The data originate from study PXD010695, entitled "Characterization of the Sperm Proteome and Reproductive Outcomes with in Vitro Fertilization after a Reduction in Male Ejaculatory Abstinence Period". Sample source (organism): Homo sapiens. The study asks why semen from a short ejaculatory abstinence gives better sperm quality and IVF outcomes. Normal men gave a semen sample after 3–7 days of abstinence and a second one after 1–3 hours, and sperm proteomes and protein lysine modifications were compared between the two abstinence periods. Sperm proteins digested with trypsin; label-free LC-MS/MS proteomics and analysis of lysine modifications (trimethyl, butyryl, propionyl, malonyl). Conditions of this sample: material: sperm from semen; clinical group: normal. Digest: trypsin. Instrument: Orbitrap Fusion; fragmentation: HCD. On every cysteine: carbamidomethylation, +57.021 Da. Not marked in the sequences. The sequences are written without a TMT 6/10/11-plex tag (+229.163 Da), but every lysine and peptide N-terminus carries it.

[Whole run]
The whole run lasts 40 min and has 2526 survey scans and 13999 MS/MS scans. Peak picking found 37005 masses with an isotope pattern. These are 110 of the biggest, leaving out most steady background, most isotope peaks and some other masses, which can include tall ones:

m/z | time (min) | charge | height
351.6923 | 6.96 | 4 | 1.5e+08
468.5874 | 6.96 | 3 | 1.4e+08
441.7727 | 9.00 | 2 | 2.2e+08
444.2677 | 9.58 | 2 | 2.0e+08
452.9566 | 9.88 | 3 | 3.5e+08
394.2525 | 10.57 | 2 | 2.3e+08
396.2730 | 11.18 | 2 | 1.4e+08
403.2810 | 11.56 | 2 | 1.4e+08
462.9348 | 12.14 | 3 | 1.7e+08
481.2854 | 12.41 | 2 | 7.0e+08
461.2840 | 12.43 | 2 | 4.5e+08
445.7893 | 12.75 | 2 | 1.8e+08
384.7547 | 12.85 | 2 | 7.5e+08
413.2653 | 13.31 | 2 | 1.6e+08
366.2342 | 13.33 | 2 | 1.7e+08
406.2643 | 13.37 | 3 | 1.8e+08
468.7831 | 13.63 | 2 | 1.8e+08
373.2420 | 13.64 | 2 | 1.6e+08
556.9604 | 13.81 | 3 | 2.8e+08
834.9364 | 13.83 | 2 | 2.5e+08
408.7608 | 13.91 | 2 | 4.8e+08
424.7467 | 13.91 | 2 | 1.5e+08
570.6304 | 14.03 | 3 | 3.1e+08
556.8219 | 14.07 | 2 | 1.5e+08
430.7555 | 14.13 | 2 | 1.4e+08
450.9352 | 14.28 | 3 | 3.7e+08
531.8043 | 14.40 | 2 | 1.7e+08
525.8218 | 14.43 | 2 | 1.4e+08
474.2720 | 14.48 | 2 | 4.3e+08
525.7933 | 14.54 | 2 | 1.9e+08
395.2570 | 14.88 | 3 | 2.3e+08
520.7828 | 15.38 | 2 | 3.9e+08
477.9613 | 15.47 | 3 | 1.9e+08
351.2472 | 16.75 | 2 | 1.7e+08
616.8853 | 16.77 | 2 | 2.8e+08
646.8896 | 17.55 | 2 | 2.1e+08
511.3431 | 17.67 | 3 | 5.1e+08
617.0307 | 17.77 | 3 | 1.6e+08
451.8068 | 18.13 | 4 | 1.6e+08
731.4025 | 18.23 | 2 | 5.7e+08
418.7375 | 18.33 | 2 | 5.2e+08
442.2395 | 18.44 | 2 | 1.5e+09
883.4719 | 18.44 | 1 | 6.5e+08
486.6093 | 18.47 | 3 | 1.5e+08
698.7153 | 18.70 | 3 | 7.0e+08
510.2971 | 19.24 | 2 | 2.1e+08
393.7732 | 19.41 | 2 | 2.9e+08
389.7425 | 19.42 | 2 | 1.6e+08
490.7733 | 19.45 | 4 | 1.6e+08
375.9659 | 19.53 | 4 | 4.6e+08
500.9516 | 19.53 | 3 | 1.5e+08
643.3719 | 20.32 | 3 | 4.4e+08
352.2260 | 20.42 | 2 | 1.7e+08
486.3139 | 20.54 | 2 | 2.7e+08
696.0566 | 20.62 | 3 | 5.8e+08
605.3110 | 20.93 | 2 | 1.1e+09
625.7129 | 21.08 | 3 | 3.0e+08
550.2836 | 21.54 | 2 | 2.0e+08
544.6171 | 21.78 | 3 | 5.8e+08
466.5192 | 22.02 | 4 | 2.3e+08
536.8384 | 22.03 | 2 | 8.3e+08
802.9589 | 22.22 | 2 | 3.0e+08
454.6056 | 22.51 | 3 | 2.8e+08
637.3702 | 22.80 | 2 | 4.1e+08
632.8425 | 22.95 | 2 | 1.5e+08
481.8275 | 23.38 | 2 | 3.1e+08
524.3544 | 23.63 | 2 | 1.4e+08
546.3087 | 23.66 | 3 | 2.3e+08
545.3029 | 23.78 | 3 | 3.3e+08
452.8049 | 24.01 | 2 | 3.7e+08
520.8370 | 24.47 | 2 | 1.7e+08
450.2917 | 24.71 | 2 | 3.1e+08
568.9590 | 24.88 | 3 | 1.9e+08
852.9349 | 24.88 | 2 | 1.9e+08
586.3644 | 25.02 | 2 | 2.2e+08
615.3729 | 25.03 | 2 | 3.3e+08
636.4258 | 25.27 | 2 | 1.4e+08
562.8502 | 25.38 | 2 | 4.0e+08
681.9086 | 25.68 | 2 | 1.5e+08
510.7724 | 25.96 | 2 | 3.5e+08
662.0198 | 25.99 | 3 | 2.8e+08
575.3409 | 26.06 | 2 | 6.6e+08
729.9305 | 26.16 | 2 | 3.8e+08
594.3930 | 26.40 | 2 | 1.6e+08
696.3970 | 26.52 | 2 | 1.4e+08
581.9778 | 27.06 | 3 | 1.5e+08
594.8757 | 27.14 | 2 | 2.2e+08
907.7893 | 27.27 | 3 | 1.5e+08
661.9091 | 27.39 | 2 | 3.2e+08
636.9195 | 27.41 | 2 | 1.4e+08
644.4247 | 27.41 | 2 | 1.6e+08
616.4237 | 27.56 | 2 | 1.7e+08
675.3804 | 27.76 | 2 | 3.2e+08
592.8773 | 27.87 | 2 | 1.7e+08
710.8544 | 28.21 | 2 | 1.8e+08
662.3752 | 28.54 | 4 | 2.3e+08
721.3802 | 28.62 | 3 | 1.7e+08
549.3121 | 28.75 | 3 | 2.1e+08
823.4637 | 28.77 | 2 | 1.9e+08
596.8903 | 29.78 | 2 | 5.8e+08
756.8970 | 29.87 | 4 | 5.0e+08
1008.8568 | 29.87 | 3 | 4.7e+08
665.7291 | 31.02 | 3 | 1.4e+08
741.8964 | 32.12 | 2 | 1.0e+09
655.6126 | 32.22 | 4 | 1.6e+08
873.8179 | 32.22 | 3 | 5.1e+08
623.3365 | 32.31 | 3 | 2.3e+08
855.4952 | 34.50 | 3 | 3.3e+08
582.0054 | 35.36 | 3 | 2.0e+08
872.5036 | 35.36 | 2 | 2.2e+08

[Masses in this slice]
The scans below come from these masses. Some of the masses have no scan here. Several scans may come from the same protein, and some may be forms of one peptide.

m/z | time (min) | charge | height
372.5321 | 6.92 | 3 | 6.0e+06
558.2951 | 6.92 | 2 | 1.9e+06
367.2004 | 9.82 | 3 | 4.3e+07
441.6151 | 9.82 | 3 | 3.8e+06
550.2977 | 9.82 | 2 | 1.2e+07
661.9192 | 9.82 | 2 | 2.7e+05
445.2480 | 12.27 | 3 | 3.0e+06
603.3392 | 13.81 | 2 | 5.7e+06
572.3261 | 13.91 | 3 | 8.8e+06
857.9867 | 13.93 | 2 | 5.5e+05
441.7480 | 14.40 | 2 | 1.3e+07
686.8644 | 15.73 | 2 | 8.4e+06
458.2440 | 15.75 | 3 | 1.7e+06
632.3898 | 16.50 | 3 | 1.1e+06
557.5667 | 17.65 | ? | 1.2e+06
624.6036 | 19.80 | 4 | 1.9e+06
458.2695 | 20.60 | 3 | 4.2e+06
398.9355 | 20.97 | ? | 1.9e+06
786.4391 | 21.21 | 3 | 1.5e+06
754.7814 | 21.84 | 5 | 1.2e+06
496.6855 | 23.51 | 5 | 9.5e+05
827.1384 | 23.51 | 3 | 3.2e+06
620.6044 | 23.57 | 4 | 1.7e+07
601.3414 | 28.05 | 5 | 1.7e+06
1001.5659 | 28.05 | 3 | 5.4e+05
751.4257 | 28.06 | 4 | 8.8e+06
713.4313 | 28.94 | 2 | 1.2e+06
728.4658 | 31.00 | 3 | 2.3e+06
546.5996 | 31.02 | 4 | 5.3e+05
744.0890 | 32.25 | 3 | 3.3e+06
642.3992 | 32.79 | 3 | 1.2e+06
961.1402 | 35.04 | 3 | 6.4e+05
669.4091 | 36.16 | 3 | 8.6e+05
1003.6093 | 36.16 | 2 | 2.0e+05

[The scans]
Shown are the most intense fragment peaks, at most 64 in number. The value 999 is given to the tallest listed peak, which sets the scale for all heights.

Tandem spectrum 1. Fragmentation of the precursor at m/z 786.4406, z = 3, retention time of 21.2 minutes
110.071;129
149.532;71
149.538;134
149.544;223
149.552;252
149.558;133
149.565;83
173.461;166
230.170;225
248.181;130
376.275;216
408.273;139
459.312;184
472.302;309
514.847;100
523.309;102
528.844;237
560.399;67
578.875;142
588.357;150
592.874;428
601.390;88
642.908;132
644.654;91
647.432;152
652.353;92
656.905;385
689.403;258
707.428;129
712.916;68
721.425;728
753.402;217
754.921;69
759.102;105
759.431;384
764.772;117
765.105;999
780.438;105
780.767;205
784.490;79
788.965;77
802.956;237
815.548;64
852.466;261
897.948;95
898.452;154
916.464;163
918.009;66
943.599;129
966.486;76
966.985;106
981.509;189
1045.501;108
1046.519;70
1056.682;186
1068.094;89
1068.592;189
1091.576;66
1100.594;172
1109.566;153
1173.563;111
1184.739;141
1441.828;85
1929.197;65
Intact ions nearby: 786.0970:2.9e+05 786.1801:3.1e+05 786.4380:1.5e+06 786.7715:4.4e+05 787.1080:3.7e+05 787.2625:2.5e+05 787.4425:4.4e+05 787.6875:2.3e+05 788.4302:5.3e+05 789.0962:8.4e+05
Fragment matches:
  376.275 y1
  523.309 y2
  652.353 y3
  753.402 y4
  916.464 y5
  1045.501 y6
  1173.563 y7
  408.273 b3^2
  943.599 b4
  472.302 b4^2
  1056.682 b5
  528.844 b5^2
  1184.739 b6
  592.874 b6^2
  656.905 b7^2
  1441.828 b8
  721.425 b8^2
  802.956 b9^2
  918.009 b11^2
  459.312 y2-64
  588.357 y3-64
  689.403 y4-64
  852.466 y5-64
  898.452 y5-18
  981.509 y6-64
  1109.566 y7-64
  712.916 b8-17^2
  765.105 parent-64^3
  780.438 parent-18^3
  780.767 parent-17^3
  230.170 intact tag
Proposed sequence: KVEQLQQEYTEM(+15.99)K
Match confidence: firm, 99%
Source protein: E3 ubiquitin/ISG15 ligase TRIM25 (TRIM25, Q14258)

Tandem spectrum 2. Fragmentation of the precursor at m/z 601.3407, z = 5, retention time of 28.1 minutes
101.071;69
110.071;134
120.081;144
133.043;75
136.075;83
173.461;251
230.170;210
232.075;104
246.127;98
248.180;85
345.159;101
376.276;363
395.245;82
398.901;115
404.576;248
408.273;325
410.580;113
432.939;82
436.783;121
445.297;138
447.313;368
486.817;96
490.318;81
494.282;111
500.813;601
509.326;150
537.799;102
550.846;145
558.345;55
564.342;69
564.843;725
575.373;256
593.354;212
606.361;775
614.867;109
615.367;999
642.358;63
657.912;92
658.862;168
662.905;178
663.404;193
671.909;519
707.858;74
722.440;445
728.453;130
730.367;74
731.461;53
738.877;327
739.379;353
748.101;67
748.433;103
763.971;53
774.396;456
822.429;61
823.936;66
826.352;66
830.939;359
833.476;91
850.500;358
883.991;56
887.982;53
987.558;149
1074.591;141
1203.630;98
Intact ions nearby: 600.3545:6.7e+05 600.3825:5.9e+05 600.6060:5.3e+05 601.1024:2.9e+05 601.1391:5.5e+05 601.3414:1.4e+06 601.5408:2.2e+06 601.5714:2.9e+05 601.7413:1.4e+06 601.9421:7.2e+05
Fragment matches:
  376.276 y1
  447.313 y2
  575.373 y3
  722.440 y4
  850.500 y5
  987.558 y6
  494.282 y6^2
  1074.591 y7
  537.799 y7^2
  1203.630 y8
  658.862 y9^2
  738.877 y10^2
  774.396 y11^2
  830.939 y12^2
  408.273 b3^2
  436.783 b4^2
  500.813 b5^2
  564.843 b6^2
  615.367 b7^2
  671.909 b8^2
  728.453 b9^2
  763.971 b10^2
  558.345 y3-17
  833.476 y5-17
  730.367 y10-17^2
  822.429 y12-17^2
  606.361 b7-18^2
  662.905 b8-18^2
  232.075 int(AC)
  345.159 int(IAC)
  101.071 imm Q
  110.071 imm H
  120.081 imm F
  133.043 imm C(cam)
  230.170 intact tag
  663.404 b8-18^2+i
  739.379 y10^2+i
Proposed sequence: KIDGQQTIIACIESHQFQAK
Match confidence: firm, 99%
Source protein: F-actin-capping protein subunit alpha-2 (CAPZA2, P47755)

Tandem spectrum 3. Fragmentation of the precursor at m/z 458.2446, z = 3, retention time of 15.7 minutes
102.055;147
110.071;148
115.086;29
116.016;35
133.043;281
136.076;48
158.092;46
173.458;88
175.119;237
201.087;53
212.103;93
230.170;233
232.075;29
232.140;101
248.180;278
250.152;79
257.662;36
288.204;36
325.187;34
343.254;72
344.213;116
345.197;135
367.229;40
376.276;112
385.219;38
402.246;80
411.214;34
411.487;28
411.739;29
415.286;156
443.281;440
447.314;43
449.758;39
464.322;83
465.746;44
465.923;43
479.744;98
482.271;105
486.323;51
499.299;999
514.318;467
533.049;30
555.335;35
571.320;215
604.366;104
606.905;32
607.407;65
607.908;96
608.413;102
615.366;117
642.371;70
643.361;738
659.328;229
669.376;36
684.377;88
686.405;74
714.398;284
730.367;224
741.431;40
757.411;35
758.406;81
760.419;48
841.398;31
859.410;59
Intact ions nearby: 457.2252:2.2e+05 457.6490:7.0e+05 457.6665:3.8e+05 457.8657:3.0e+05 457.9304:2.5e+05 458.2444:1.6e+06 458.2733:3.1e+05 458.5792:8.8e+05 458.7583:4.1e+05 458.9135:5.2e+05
Fragment matches:
  175.119 y1
  288.204 y2
  402.246 y3
  499.299 y4
  250.152 y4^2
  659.328 y5
  730.367 y6
  859.410 y7
  344.213 b2
  443.281 b3
  514.318 b4
  643.361 b5
  714.398 b6
  158.092 y1-17
  385.219 y3-17
  482.271 y4-17
  841.398 y7-18
  415.286 a3
  486.323 a4
  615.366 a5
  686.405 a6
  201.087 int(AE)
  212.103 int(PN)
  232.075 int(AC)
  325.187 int(PNI)
  102.055 imm E
  133.043 imm C(cam)
  230.170 intact tag
Proposed sequence: GGVAEACPNIR
Match confidence: firm, 99%
Source protein: Tubulin-specific chaperone E (TBCE, Q15813)

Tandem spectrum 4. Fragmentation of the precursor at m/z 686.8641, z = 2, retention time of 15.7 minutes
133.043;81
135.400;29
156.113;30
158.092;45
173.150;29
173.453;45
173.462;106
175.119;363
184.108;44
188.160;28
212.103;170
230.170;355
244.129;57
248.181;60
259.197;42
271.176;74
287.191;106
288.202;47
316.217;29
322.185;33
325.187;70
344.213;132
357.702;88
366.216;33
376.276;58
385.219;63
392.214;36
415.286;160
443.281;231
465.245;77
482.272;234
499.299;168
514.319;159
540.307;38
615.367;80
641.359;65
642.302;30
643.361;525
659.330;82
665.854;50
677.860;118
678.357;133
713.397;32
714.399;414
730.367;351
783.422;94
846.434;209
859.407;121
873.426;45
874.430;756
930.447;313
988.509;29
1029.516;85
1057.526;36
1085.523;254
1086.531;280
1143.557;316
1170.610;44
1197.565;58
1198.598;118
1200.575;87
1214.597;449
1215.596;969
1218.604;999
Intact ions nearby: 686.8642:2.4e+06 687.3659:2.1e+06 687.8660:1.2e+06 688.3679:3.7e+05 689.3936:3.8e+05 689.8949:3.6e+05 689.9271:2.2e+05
The same neutral mass as scan 3, in a different charge state and at about the same time. The peaks in common include that scan's b5, b6, y1, y2, y4, y5, y6 and y7.
Fragment matches:
  175.119 y1
  288.202 y2
  499.299 y4
  659.330 y5
  730.367 y6
  859.407 y7
  930.447 y8
  1029.516 y9
  1086.531 y10
  287.191 b1
  344.213 b2
  443.281 b3
  514.319 b4
  643.361 b5
  714.399 b6
  874.430 b7
  1085.523 b9
  1198.598 b10
  158.092 y1-17
  271.176 y2-17
  385.219 y3-17
  482.272 y4-17
  642.302 y5-17
  259.197 a1
  316.217 a2
  415.286 a3
  615.367 a5
  846.434 a7
  1057.526 a9
  1170.610 a10
  677.860 parent-18^2
  678.357 parent-17^2
  184.108 int(PN-28)
  212.103 int(PN)
  325.187 int(PNI)
  133.043 imm C(cam)
  230.170 intact tag
Proposed sequence: GGVAEACPNIR
Match confidence: firm, 99%
Source protein: Tubulin-specific chaperone E (TBCE, Q15813)

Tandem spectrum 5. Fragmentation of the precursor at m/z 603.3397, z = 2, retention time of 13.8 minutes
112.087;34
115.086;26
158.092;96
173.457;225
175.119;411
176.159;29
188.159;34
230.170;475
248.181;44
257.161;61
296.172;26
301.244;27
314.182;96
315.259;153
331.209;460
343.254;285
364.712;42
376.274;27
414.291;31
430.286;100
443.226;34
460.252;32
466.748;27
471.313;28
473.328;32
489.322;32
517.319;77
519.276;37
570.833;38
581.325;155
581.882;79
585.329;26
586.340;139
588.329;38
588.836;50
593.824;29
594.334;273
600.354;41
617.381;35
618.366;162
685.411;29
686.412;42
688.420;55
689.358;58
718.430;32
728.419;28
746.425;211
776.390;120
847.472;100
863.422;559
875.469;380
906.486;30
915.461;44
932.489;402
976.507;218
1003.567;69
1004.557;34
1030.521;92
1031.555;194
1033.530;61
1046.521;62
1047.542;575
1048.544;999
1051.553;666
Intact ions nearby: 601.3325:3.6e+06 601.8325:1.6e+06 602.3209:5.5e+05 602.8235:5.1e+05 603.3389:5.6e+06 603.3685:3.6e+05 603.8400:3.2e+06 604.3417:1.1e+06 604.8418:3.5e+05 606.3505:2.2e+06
Fragment matches:
  175.119 y1
  331.209 y3
  460.252 y4
  689.358 y6
  776.390 y7
  863.422 y8
  343.254 b1
  430.286 b2
  517.319 b3
  618.366 b4
  746.425 b5
  875.469 b6
  932.489 b7
  1031.555 b8
  158.092 y1-17
  257.161 y2-17
  314.182 y3-17
  443.226 y4-17
  600.354 b4-18
  728.419 b5-18
  915.461 b7-17
  315.259 a1
  489.322 a3
  718.430 a5
  847.472 a6
  1003.567 a8
  594.334 parent-18^2
  112.087 imm R-17
  230.170 intact tag
Proposed sequence: LSSTQEGVR
Match confidence: firm, 99%
Source protein: Proteasome adapter and scaffold protein ECM29 (ECPAS, Q5VYK3)

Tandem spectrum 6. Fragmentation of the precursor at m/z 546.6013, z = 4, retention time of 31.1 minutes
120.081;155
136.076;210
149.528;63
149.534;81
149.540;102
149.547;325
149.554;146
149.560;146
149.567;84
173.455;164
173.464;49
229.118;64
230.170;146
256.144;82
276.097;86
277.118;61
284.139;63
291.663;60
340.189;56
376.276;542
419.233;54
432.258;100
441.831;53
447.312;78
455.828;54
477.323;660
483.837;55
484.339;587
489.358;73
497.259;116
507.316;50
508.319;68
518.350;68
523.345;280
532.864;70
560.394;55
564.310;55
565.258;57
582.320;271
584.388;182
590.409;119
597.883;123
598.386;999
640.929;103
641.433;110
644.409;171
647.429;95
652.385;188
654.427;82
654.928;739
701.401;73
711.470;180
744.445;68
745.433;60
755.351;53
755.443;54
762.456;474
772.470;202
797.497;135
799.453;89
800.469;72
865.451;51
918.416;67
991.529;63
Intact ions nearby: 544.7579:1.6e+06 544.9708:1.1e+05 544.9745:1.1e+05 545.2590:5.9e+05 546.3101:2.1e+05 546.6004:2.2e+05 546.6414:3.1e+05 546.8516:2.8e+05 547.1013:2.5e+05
Fragment matches:
  376.276 y1
  477.323 y2
  590.409 y3
  647.429 y4
  762.456 y5
  455.828 b4^2
  484.339 b5^2
  532.864 b6^2
  598.386 b7^2
  654.928 b8^2
  711.470 b9^2
  797.497 b11^2
  744.445 y5-18
  745.433 y5-17
  447.312 b4-17^2
  229.118 int(LN(+0.98))
  230.170 intact tag
Proposed sequence: IKPLGPMLLN(+0.98)GLTK
Match confidence: firm, 99%
Source protein: Proteasome adapter and scaffold protein ECM29 (ECPAS, Q5VYK3)

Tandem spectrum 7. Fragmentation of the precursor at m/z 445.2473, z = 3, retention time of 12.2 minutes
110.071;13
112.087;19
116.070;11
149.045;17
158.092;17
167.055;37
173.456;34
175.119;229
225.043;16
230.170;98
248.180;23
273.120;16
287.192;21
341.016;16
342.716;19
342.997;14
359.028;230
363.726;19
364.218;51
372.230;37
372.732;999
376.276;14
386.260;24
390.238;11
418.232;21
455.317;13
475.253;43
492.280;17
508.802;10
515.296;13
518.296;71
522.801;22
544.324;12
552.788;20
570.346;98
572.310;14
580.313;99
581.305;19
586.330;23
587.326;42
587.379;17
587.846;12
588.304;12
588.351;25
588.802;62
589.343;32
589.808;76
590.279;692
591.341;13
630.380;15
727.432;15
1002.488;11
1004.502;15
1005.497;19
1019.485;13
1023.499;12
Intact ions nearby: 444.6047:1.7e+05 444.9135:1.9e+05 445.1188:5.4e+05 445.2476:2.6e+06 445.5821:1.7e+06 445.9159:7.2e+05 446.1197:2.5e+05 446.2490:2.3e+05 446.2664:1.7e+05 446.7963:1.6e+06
Fragment matches:
  175.119 y1
  372.732 y4^2
  287.192 b1
  418.232 b2
  475.253 b3
  590.279 b4
  522.801 b6^2
  580.313 b7^2
  158.092 y1-17
  273.120 y2-17
  630.380 y3-17
  727.432 y4-17
  364.218 y4-17^2
  390.238 a2
  455.317 int(PK)
  570.346 int(DPK)
  112.087 imm R-17
  230.170 intact tag
Proposed sequence: GMGDPKN(+0.98)R
Match confidence: firm, 99%
Source protein: A-kinase anchor protein 3 (AKAP3, O75969)

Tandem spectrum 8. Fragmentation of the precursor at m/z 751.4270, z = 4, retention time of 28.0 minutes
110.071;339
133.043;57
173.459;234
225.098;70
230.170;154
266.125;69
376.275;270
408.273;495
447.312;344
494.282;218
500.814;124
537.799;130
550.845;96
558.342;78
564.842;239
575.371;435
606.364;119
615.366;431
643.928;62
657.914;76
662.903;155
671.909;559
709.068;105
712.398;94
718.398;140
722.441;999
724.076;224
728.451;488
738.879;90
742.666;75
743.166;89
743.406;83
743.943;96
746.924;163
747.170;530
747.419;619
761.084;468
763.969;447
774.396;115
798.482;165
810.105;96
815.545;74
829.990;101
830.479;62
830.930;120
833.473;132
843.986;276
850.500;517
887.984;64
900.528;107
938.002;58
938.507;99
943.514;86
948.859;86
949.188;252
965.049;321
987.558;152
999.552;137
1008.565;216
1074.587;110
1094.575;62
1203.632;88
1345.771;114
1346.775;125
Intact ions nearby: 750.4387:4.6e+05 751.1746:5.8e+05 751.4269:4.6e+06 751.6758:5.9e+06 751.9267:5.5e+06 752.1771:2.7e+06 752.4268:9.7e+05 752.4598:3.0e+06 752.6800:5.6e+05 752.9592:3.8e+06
The same neutral mass as scan 2, in a different charge state and at about the same time. The peaks in common include scan 2's y5, y6, y6^2, y7, y7^2, y8, y10^2 and y11^2.
Fragment matches:
  376.275 y1
  447.312 y2
  575.371 y3
  722.441 y4
  850.500 y5
  987.558 y6
  494.282 y6^2
  1074.587 y7
  537.799 y7^2
  1203.632 y8
  738.879 y10^2
  774.396 y11^2
  938.002 y14^2
  1094.575 y17^2
  815.545 b3
  408.273 b3^2
  500.814 b5^2
  564.842 b6^2
  615.366 b7^2
  671.909 b8^2
  728.451 b9^2
  763.969 b10^2
  843.986 b11^2
  900.528 b12^2
  965.049 b13^2
  1008.565 b14^2
  718.398 b15^3
  761.084 b16^3
  810.105 b17^3
  558.342 y3-17
  833.473 y5-17
  606.364 b7-18^2
  662.903 b8-18^2
  999.552 b14-18^2
  746.924 parent-18^4
  747.170 parent-17^4
  225.098 int(SH)
  266.125 int(HQ)
  110.071 imm H
  133.043 imm C(cam)
  230.170 intact tag
  747.419 parent-17^4+i
  938.507 y14^2+i
Proposed sequence: KIDGQQTIIACIESHQFQAK
Match confidence: firm, 99%
Source protein: F-actin-capping protein subunit alpha-2 (CAPZA2, P47755)

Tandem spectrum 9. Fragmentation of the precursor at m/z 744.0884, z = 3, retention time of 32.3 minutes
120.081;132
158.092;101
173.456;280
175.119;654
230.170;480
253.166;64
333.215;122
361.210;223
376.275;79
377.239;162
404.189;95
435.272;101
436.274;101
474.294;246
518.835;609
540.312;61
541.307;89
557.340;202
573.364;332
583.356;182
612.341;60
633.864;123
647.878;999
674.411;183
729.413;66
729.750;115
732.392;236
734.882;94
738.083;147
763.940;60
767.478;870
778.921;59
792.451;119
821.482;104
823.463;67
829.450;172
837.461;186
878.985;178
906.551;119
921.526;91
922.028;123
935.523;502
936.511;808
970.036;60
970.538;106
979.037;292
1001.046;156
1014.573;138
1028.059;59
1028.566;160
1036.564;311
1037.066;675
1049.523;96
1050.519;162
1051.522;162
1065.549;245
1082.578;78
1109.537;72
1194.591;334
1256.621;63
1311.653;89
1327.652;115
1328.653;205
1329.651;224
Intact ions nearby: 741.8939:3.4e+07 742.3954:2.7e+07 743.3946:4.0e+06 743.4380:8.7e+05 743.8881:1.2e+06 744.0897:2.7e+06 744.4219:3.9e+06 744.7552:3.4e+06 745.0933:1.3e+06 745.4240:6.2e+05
Fragment matches:
  175.119 y1
  557.340 y5
  767.478 y7
  518.835 y9^2
  583.356 y10^2
  647.878 y11^2
  778.921 y13^2
  829.450 y14^2
  878.985 y15^2
  361.210 b1
  474.294 b2
  573.364 b3
  674.411 b4
  821.482 b5
  936.511 b6
  1065.549 b7
  1194.591 b8
  732.392 b10^2
  837.461 b12^2
  935.523 b14^2
  979.037 b15^2
  1028.566 b16^2
  158.092 y1-17
  540.312 y5-17
  906.551 y8-17
  970.036 b15-18^2
  333.215 a1
  738.083 parent-18^3
  120.081 imm F
  230.170 intact tag
  970.538 b15-18^2+i
Proposed sequence: MLVTFDEELRPLPVSVR
Match confidence: firm, 99%
Source protein: 26S proteasome non-ATPase regulatory subunit 2 (PSMD2, Q13200)

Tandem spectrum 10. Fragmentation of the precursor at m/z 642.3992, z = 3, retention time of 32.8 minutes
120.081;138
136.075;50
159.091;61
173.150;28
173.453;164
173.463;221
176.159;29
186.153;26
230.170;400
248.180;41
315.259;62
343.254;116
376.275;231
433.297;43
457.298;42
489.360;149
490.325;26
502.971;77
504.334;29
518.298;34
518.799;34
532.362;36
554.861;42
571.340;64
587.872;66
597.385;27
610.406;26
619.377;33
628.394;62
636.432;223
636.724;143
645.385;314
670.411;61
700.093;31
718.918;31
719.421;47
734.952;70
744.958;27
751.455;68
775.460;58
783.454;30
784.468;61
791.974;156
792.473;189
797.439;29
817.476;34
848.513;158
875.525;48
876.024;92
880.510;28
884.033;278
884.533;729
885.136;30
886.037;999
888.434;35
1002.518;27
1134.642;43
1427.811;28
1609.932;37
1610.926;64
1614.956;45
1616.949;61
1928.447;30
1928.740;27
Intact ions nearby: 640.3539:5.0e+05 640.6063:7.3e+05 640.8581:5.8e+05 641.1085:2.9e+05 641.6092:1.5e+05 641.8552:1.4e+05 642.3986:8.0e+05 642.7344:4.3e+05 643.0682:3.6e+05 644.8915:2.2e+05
Fragment matches:
  376.275 y1
  489.360 y2
  636.432 y3
  751.455 y4
  554.861 y5^2
  628.394 y6^2
  734.952 y8^2
  791.974 y9^2
  343.254 b1
  457.298 b2
  571.340 b3
  670.411 b4
  817.476 b5
  587.872 b6^2
  645.385 b7^2
  718.918 b8^2
  775.460 b9^2
  783.454 y9-17^2
  315.259 a1
  636.724 parent-17^3
  120.081 imm F
  230.170 intact tag
  719.421 b8^2+i
  792.473 y9^2+i
Proposed sequence: INNVFKDFLK
Match confidence: firm, 99%
Source protein: Tyrosine-protein kinase JAK1 (JAK1, P23458)

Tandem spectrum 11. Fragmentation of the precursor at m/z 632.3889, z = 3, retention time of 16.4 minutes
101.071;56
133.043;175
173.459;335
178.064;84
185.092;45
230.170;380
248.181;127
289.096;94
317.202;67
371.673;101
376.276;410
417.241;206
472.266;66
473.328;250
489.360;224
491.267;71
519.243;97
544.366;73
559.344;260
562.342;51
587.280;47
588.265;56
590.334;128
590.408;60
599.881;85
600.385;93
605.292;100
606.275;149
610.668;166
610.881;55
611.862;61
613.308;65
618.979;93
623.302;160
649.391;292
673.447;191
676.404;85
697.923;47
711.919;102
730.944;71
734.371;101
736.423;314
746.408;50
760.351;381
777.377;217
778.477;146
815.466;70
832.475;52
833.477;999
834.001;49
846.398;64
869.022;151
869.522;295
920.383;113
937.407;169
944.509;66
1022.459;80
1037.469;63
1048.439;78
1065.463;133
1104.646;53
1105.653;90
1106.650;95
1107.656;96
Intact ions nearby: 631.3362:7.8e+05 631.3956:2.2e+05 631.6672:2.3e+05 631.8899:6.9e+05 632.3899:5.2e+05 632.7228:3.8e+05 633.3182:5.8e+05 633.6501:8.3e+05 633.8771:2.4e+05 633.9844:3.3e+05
Fragment matches:
  376.276 y1
  473.328 y2
  544.366 y3
  778.477 y5
  317.202 b1
  559.344 b7^2
  676.404 b9^2
  711.919 b10^2
  230.170 intact tag
Proposed sequence: SAGAMLKPHAPK
Match confidence: good, 90%
Source protein: Proteasome adapter and scaffold protein ECM29 (ECPAS, Q5VYK3)

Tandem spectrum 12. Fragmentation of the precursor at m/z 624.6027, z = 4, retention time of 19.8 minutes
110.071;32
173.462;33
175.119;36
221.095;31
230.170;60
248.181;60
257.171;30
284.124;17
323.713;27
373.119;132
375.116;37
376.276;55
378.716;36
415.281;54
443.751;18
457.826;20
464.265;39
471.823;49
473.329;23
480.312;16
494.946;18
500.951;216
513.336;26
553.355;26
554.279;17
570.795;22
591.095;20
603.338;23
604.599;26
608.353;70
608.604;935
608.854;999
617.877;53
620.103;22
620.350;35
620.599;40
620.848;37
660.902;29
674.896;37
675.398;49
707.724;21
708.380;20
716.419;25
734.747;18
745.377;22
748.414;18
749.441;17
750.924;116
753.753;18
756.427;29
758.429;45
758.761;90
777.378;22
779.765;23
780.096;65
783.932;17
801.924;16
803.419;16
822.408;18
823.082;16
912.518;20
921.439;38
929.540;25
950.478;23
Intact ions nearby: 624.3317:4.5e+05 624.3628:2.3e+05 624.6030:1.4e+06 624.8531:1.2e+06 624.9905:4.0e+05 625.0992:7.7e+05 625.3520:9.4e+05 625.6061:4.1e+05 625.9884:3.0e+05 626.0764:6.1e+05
Fragment matches:
  175.119 y1
  323.713 y3^2
  929.540 y6
  777.378 y11^2
  415.281 b3^2
  471.823 b4^2
  553.355 b5^2
  617.877 b6^2
  674.896 b7^2
  748.414 b8^2
  783.932 b9^2
  758.429 y4-17
  912.518 y6-17
  608.604 parent-64^4
  620.103 parent-18^4
  620.350 parent-17^4
  230.170 intact tag
  608.854 parent-64^4+i
  620.599 parent-17^4+i
  620.848 parent-17^4+2i
  675.398 b7^2+i
Proposed sequence: LKEIYENM(+15.99)APGENKR
Match confidence: good, 90%
Source protein: 26S proteasome non-ATPase regulatory subunit 2 (PSMD2, Q13200)

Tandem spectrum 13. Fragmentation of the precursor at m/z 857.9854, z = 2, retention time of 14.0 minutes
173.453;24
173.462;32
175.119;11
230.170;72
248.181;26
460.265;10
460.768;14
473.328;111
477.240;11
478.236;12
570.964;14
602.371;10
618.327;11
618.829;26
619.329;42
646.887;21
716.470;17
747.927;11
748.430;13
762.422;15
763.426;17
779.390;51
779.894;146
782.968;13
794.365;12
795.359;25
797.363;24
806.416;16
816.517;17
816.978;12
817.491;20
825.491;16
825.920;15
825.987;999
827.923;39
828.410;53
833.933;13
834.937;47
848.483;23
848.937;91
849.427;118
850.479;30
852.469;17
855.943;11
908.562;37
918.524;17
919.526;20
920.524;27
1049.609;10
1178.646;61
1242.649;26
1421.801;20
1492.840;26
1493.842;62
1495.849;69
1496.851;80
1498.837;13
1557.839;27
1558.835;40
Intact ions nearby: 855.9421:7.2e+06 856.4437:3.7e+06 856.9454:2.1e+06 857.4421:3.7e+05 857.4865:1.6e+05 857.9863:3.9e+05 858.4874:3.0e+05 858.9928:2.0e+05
Fragment matches:
  473.328 y2
  602.371 y3
  852.469 y5
  716.470 b2
  1242.649 b6
  1049.609 b5-64
  1178.646 b6-64
  825.987 parent-64^2
  230.170 intact tag
Proposed sequence: EKM(+15.99)YSEPK
Match confidence: good, 90%
Source protein: A-kinase anchor protein 3 (AKAP3, O75969)

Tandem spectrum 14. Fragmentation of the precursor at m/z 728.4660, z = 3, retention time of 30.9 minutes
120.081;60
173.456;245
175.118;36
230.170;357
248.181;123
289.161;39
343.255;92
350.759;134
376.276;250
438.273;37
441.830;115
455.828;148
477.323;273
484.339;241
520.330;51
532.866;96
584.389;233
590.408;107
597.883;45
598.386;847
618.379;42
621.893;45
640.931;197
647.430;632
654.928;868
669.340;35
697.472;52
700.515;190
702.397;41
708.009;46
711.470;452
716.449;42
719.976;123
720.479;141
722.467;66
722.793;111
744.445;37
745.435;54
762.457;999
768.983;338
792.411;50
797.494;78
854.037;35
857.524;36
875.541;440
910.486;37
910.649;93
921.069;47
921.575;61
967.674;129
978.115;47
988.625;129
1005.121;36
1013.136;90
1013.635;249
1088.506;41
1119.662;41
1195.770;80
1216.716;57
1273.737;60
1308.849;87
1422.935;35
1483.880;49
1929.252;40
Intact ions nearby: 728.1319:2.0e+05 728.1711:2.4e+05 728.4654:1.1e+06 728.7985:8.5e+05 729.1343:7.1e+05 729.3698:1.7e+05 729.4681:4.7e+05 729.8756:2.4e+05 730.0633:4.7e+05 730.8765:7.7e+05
Same neutral mass as scan 6, in a different charge state and at about the same time. The peaks in common include scan 6's b8^2, b9^2, b11^2, y1, y2, y3, y4 and y5.
Fragment matches:
  376.276 y1
  477.323 y2
  590.408 y3
  647.430 y4
  762.457 y5
  875.541 y6
  438.273 y6^2
  988.625 y7
  1119.662 y8
  1216.716 y9
  1273.737 y10
  1483.880 y12
  921.069 y13^2
  343.255 b1
  700.515 b2
  350.759 b2^2
  910.649 b4
  455.828 b4^2
  967.674 b5
  484.339 b5^2
  532.866 b6^2
  1195.770 b7
  598.386 b7^2
  1308.849 b8
  654.928 b8^2
  711.470 b9^2
  768.983 b10^2
  797.494 b11^2
  854.037 b12^2
  744.445 y5-18
  745.435 y5-17
  857.524 y6-18
  722.467 parent-18^3
  722.793 parent-17^3
  230.170 intact tag
  921.575 y13^2+i
Proposed sequence: IKPLGPMLLN(+0.98)GLTK
Match confidence: firm, 99%
Source protein: Proteasome adapter and scaffold protein ECM29 (ECPAS, Q5VYK3)

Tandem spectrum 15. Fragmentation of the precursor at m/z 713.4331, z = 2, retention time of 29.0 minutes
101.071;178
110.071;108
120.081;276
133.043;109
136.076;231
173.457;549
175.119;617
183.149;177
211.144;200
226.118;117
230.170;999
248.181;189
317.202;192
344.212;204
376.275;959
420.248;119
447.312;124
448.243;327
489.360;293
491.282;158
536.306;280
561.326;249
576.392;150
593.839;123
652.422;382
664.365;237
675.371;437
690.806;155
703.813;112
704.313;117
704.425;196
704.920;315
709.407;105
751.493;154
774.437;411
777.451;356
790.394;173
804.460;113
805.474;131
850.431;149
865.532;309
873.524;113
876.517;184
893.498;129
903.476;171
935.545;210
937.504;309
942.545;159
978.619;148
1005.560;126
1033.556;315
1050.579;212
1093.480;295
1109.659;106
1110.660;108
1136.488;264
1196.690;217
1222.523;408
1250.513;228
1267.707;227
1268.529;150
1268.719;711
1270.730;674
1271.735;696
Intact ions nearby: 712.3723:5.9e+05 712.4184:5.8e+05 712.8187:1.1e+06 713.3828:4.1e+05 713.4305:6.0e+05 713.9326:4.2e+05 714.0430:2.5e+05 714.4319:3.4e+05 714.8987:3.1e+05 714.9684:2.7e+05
Fragment matches:
  376.275 y1
  489.360 y2
  652.422 y3
  751.493 y4
  865.532 y5
  978.619 y6
  1109.659 y7
  317.202 b1
  448.243 b2
  561.326 b3
  675.371 b4
  774.437 b5
  937.504 b6
  1050.579 b7
  1033.556 b7-17
  420.248 a2
  704.425 parent-18^2
  704.920 parent-17^2
  136.076 imm Y
  230.170 intact tag
  1110.660 y7+i
Proposed sequence: SMLNVYLK
Match confidence: firm, 99%
Source protein: Cytochrome c oxidase subunit 6A1, mitochondrial (COX6A1, P12074)

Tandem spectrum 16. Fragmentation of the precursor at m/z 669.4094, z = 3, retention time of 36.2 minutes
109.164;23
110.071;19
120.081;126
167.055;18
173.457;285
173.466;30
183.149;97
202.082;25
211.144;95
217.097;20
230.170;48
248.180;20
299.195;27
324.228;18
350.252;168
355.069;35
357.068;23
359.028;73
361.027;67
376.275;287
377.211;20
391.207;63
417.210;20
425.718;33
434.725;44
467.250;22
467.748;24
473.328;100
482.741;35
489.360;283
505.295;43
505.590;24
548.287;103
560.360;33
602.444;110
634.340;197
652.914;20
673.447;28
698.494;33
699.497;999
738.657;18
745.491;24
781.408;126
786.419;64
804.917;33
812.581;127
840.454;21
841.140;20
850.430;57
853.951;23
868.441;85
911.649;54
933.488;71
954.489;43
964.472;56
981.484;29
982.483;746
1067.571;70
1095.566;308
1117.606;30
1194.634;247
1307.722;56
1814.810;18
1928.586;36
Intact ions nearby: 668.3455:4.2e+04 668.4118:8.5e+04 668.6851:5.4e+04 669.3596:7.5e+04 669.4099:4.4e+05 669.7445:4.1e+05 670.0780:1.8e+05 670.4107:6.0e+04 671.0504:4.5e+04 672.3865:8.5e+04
Fragment matches:
  376.275 y1
  489.360 y2
  602.444 y3
  699.497 y4
  350.252 y4^2
  812.581 y5
  911.649 y6
  505.295 b2
  634.340 b3
  781.408 b4
  868.441 b5
  982.483 b6
  1095.566 b7
  1194.634 b8
  1307.722 b9
  850.430 b5-18
  964.472 b6-18
  954.489 a6
  1067.571 a7
  183.149 int(IP-28)
  202.082 int(SN)
  211.144 int(IP)
  324.228 int(IPL)
  120.081 imm F
  230.170 intact tag
Proposed sequence: FQEFSNIVIPLIK
Match confidence: firm, 99%
Source protein: Proteasome adapter and scaffold protein ECM29 (ECPAS, Q5VYK3)

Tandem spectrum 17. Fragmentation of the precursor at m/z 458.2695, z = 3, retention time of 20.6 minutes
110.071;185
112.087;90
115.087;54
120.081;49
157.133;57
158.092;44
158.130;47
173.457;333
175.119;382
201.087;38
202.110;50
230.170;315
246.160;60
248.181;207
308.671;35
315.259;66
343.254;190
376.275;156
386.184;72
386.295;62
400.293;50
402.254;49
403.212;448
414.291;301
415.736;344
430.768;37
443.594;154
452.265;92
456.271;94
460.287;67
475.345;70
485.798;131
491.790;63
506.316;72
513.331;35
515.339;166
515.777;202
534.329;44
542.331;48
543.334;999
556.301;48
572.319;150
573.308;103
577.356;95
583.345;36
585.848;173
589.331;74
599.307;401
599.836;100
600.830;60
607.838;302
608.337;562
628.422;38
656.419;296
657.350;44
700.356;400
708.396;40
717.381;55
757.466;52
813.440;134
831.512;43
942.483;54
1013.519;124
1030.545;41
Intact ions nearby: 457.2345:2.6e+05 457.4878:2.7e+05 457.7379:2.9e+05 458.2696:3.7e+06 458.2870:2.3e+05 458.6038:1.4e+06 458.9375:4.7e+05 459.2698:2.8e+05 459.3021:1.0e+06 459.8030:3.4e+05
Fragment matches:
  175.119 y1
  403.212 y3
  202.110 y3^2
  308.671 y5^2
  717.381 y6
  415.736 y7^2
  1030.545 y9
  515.777 y9^2
  343.254 b1
  414.291 b2
  543.334 b3
  656.419 b4
  757.466 b5
  485.798 b7^2
  534.329 b8^2
  158.092 y1-17
  386.184 y3-17
  599.307 y5-17
  700.356 y6-17
  813.440 y7-17
  942.483 y8-17
  1013.519 y9-17
  315.259 a1
  386.295 a2
  515.339 a3
  628.422 a4
  452.265 parent-18^3
  201.087 int(AE)
  112.087 imm R-17
  230.170 intact tag
Proposed sequence: LAELTGRPMR
Match confidence: firm, 99%
Source protein: Lys-63-specific deubiquitinase BRCC36 (BRCC3, P46736)

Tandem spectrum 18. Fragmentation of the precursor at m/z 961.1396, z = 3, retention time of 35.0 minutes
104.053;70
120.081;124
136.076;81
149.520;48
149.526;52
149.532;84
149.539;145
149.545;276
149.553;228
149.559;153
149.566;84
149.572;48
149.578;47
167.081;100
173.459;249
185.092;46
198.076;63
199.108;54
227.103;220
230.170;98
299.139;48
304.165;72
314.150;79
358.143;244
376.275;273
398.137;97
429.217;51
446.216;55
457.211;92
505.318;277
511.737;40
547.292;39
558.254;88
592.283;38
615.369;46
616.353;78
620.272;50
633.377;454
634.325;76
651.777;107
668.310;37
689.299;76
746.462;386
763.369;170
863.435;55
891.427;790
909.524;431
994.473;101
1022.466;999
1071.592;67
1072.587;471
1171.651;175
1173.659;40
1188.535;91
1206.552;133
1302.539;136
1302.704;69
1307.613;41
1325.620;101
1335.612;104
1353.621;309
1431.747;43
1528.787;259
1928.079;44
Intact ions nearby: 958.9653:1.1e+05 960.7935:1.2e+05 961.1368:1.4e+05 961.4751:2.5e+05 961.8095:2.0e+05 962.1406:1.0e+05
Fragment matches:
  376.275 y1
  505.318 y2
  633.377 y3
  746.462 y4
  909.524 y5
  1072.587 y6
  1171.651 y7
  1302.704 y8
  1431.747 y9
  1528.787 y10
  547.292 b3
  634.325 b4
  763.369 b5
  891.427 b6
  1022.466 b7
  1206.552 b9
  1353.621 b10
  615.369 y3-18
  616.353 y3-17
  1188.535 b9-18
  1335.612 b10-18
  863.435 a6
  994.473 a7
  1325.620 a10
  167.081 int(PS-18)
  185.092 int(PS)
  199.108 int(PE-28)
  227.103 int(PE)
  358.143 int(PEM)
  429.217 int(PSFP)
  457.211 int(PEMV)
  558.254 int(PSFPE)
  620.272 int(PEMVY)
  689.299 int(PSFPEM)
  104.053 imm M
  120.081 imm F
  136.076 imm Y
  230.170 intact tag
Proposed sequence: ESTSEQMPSFPEMVYYIQEK
Match confidence: firm, 99%
Source protein: Proteasome adapter and scaffold protein ECM29 (ECPAS, Q5VYK3)

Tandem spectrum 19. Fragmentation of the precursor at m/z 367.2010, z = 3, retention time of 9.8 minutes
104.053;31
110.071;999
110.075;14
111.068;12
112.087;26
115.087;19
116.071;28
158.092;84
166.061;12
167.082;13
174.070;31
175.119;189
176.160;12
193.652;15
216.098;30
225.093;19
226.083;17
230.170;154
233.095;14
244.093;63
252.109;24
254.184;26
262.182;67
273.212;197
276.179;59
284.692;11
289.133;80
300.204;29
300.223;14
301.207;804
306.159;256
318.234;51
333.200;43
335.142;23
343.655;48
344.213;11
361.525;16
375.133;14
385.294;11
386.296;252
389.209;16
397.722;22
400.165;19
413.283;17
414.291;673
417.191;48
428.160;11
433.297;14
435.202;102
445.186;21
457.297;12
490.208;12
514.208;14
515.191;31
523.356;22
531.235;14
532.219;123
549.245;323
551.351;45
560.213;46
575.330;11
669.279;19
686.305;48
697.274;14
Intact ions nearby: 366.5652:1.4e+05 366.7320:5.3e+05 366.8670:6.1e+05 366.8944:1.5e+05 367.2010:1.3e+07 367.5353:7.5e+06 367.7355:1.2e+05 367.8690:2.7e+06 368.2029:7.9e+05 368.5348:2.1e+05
Fragment matches:
  175.119 y1
  306.159 y2
  435.202 y3
  549.245 y4
  686.305 y5
  343.655 y5^2
  301.207 b1
  414.291 b2
  551.351 b3
  276.179 b3^2
  333.200 b4^2
  397.722 b5^2
  158.092 y1-17
  289.133 y2-17
  417.191 y3-18
  531.235 y4-18
  532.219 y4-17
  669.279 y5-17
  335.142 y5-17^2
  389.209 b5-17^2
  273.212 a1
  386.296 a2
  523.356 a3
  361.525 parent-17^3
  216.098 int(NE-28)
  226.083 int(NE-18)
  244.093 int(NE)
  252.109 int(HN)
  375.133 int(NEM)
  104.053 imm M
  110.071 imm H
  112.087 imm R-17
  230.170 intact tag
Proposed sequence: AIHNEMR
Match confidence: firm, 99%
Source protein: A-kinase anchor protein 3 (AKAP3, O75969)

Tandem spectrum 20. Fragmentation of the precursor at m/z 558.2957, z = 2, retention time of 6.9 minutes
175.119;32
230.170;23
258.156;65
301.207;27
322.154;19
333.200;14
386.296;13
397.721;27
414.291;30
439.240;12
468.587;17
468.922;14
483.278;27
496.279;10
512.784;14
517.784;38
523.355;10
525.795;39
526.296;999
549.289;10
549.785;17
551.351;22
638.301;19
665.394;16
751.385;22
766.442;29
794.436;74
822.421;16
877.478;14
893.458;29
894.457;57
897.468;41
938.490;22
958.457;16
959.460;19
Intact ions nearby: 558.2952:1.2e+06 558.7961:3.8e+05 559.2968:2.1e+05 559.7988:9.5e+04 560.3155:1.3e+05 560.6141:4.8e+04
Against scan 19, this peptide measures about 16.00 Da heavier. The peaks in common include that scan's b1, b2, b3, b4^2, b5^2 and y1. Moved by the same mass: scan 19's y2 to 322.154.
Fragment matches:
  175.119 y1
  322.154 y2
  301.207 b1
  414.291 b2
  551.351 b3
  665.394 b4
  333.200 b4^2
  794.436 b5
  397.721 b5^2
  258.156 y2-64
  638.301 y5-64
  751.385 y6-64
  877.478 b6-64
  386.296 a2
  523.355 a3
  766.442 a5
  526.296 parent-64^2
  549.289 parent-18^2
  549.785 parent-17^2
  230.170 intact tag
Proposed sequence: AIHNEM(+15.99)R
Match confidence: firm, 99%
Source protein: A-kinase anchor protein 3 (AKAP3, O75969)

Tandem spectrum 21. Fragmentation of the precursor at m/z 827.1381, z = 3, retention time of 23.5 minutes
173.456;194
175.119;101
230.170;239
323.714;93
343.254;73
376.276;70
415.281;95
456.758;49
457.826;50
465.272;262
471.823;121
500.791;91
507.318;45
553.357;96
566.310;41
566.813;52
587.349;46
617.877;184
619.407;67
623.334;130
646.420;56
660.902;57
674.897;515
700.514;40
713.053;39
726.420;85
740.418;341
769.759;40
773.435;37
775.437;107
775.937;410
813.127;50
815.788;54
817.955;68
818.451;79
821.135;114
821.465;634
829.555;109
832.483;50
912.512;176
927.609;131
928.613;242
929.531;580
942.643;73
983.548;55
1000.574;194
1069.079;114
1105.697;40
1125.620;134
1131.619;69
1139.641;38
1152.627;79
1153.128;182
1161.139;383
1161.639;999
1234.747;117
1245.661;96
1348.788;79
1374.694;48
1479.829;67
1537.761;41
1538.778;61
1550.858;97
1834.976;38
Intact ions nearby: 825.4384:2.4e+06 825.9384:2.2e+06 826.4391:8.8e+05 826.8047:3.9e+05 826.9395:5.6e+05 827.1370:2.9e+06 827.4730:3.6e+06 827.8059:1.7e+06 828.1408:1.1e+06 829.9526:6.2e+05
Against scan 12, this peptide measures about 15.99 Da lighter. Shared peaks include that scan's b3^2, b4^2, b5^2, b6^2, b7^2, y1, y3^2 and y6. Shifted by that mass, divided by the ion's charge: scan 12's b8^2 to 740.418, b9^2 to 775.937.
Fragment matches:
  175.119 y1
  646.420 y3
  323.714 y3^2
  832.483 y5
  929.531 y6
  465.272 y6^2
  1000.574 y7
  500.791 y7^2
  1131.619 y8
  566.310 y8^2
  1245.661 y9
  623.334 y9^2
  1374.694 y10
  1537.761 y11
  1069.079 y14^2
  713.053 y14^3
  343.254 b1
  700.514 b2
  829.555 b3
  415.281 b3^2
  942.643 b4
  471.823 b4^2
  1105.697 b5
  553.357 b5^2
  1234.747 b6
  617.877 b6^2
  1348.788 b7
  674.897 b7^2
  1479.829 b8
  740.418 b8^2
  1550.858 b9
  775.937 b9^2
  912.512 y6-17
  456.758 y6-17^2
  983.548 y7-17
  821.135 parent-18^3
  821.465 parent-17^3
  230.170 intact tag
  566.813 y8^2+i
Proposed sequence: LKEIYENMAPGENKR
Match confidence: firm, 99%
Source protein: 26S proteasome non-ATPase regulatory subunit 2 (PSMD2, Q13200)

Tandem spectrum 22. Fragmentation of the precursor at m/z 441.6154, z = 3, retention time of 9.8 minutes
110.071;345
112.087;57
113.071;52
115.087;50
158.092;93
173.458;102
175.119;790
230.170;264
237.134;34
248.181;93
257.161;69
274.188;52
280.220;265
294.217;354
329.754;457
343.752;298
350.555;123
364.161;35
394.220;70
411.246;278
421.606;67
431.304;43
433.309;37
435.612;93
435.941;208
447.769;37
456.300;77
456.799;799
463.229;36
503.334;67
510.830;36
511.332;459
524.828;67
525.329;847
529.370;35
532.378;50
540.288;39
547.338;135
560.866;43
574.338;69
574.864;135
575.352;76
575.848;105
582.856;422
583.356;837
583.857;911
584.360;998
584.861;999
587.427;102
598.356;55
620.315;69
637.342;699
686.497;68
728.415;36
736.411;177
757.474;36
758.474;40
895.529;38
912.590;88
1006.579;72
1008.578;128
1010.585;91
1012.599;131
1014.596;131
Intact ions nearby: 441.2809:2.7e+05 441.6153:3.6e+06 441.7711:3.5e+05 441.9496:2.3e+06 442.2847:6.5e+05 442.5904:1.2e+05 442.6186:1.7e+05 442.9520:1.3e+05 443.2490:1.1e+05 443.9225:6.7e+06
Fragment matches:
  175.119 y1
  274.188 y2
  411.246 y3
  540.288 y4
  637.342 y5
  736.411 y6
  587.427 b1
  294.217 b1^2
  686.497 b2
  343.752 b2^2
  912.590 b4
  456.799 b4^2
  525.329 b5^2
  574.864 b6^2
  158.092 y1-17
  257.161 y2-17
  394.220 y3-17
  620.315 y5-17
  435.612 parent-18^3
  435.941 parent-17^3
  237.134 int(HV)
  364.161 int(PEH)
  463.229 int(VPEH)
  110.071 imm H
  112.087 imm R-17
  230.170 intact tag
Proposed sequence: KVPEHVR
Match confidence: firm, 99%
Source protein: A-kinase anchor protein 3 (AKAP3, O75969)

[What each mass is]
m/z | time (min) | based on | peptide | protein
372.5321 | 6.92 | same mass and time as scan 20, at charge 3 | AIHNEM(+15.99)R | AKAP3
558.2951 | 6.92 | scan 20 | AIHNEM(+15.99)R | AKAP3
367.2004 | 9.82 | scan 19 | AIHNEMR | AKAP3
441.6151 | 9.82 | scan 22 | KVPEHVR | AKAP3
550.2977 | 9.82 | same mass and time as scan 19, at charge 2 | AIHNEMR | AKAP3
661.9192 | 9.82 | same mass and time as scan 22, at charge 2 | KVPEHVR | AKAP3
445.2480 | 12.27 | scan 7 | GMGDPKN(+0.98)R | AKAP3
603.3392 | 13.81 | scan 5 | LSSTQEGVR | ECPAS
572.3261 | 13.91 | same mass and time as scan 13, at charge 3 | EKM(+15.99)YSEPK | AKAP3
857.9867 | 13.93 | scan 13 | EKM(+15.99)YSEPK | AKAP3
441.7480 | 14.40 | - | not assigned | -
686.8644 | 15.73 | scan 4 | GGVAEACPNIR | TBCE
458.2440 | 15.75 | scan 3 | GGVAEACPNIR | TBCE
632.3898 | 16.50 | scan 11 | SAGAMLKPHAPK | ECPAS
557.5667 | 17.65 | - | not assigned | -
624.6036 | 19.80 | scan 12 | LKEIYENM(+15.99)APGENKR | PSMD2
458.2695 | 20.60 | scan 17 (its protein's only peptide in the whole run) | LAELTGRPMR | BRCC3 (rests on one peptide)
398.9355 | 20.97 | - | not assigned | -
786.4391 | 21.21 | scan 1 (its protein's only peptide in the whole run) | KVEQLQQEYTEM(+15.99)K | TRIM25 (rests on one peptide)
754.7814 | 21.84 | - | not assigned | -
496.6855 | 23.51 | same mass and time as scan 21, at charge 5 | LKEIYENMAPGENKR | PSMD2
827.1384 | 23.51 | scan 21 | LKEIYENMAPGENKR | PSMD2
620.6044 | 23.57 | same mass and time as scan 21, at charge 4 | LKEIYENMAPGENKR | PSMD2
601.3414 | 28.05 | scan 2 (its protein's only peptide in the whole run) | KIDGQQTIIACIESHQFQAK | CAPZA2 (rests on one peptide)
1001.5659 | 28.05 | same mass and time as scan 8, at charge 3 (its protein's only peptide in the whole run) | KIDGQQTIIACIESHQFQAK | CAPZA2 (rests on one peptide)
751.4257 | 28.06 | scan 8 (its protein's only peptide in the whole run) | KIDGQQTIIACIESHQFQAK | CAPZA2 (rests on one peptide)
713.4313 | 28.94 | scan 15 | SMLNVYLK | COX6A1
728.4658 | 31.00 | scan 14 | IKPLGPMLLN(+0.98)GLTK | ECPAS
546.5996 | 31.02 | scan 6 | IKPLGPMLLN(+0.98)GLTK | ECPAS
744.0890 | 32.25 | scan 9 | MLVTFDEELRPLPVSVR | PSMD2
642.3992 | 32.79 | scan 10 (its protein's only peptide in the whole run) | INNVFKDFLK | JAK1 (rests on one peptide)
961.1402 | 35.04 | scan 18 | ESTSEQMPSFPEMVYYIQEK | ECPAS
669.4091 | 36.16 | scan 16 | FQEFSNIVIPLIK | ECPAS
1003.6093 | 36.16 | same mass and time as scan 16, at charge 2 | FQEFSNIVIPLIK | ECPAS

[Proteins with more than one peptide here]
- Scans 5, 6, 11, 14, 16 and 18: 5 peptides of Proteasome adapter and scaffold protein ECM29 (ECPAS, Q5VYK3). These scans cover residues 47-55, 391-404, 548-567, 1284-1295 and 1651-1663 of its 1845 residues.
- Scans 7, 13, 19, 20 and 22: 4 peptides of A-kinase anchor protein 3 (AKAP3, O75969). These scans cover residues 389-395, 411-418, 432-439 and 736-742 of its 853 residues.
- Scans 9, 12 and 21: 2 peptides of 26S proteasome non-ATPase regulatory subunit 2 (PSMD2, Q13200). These scans cover residues 106-120 and 829-845 of its 908 residues.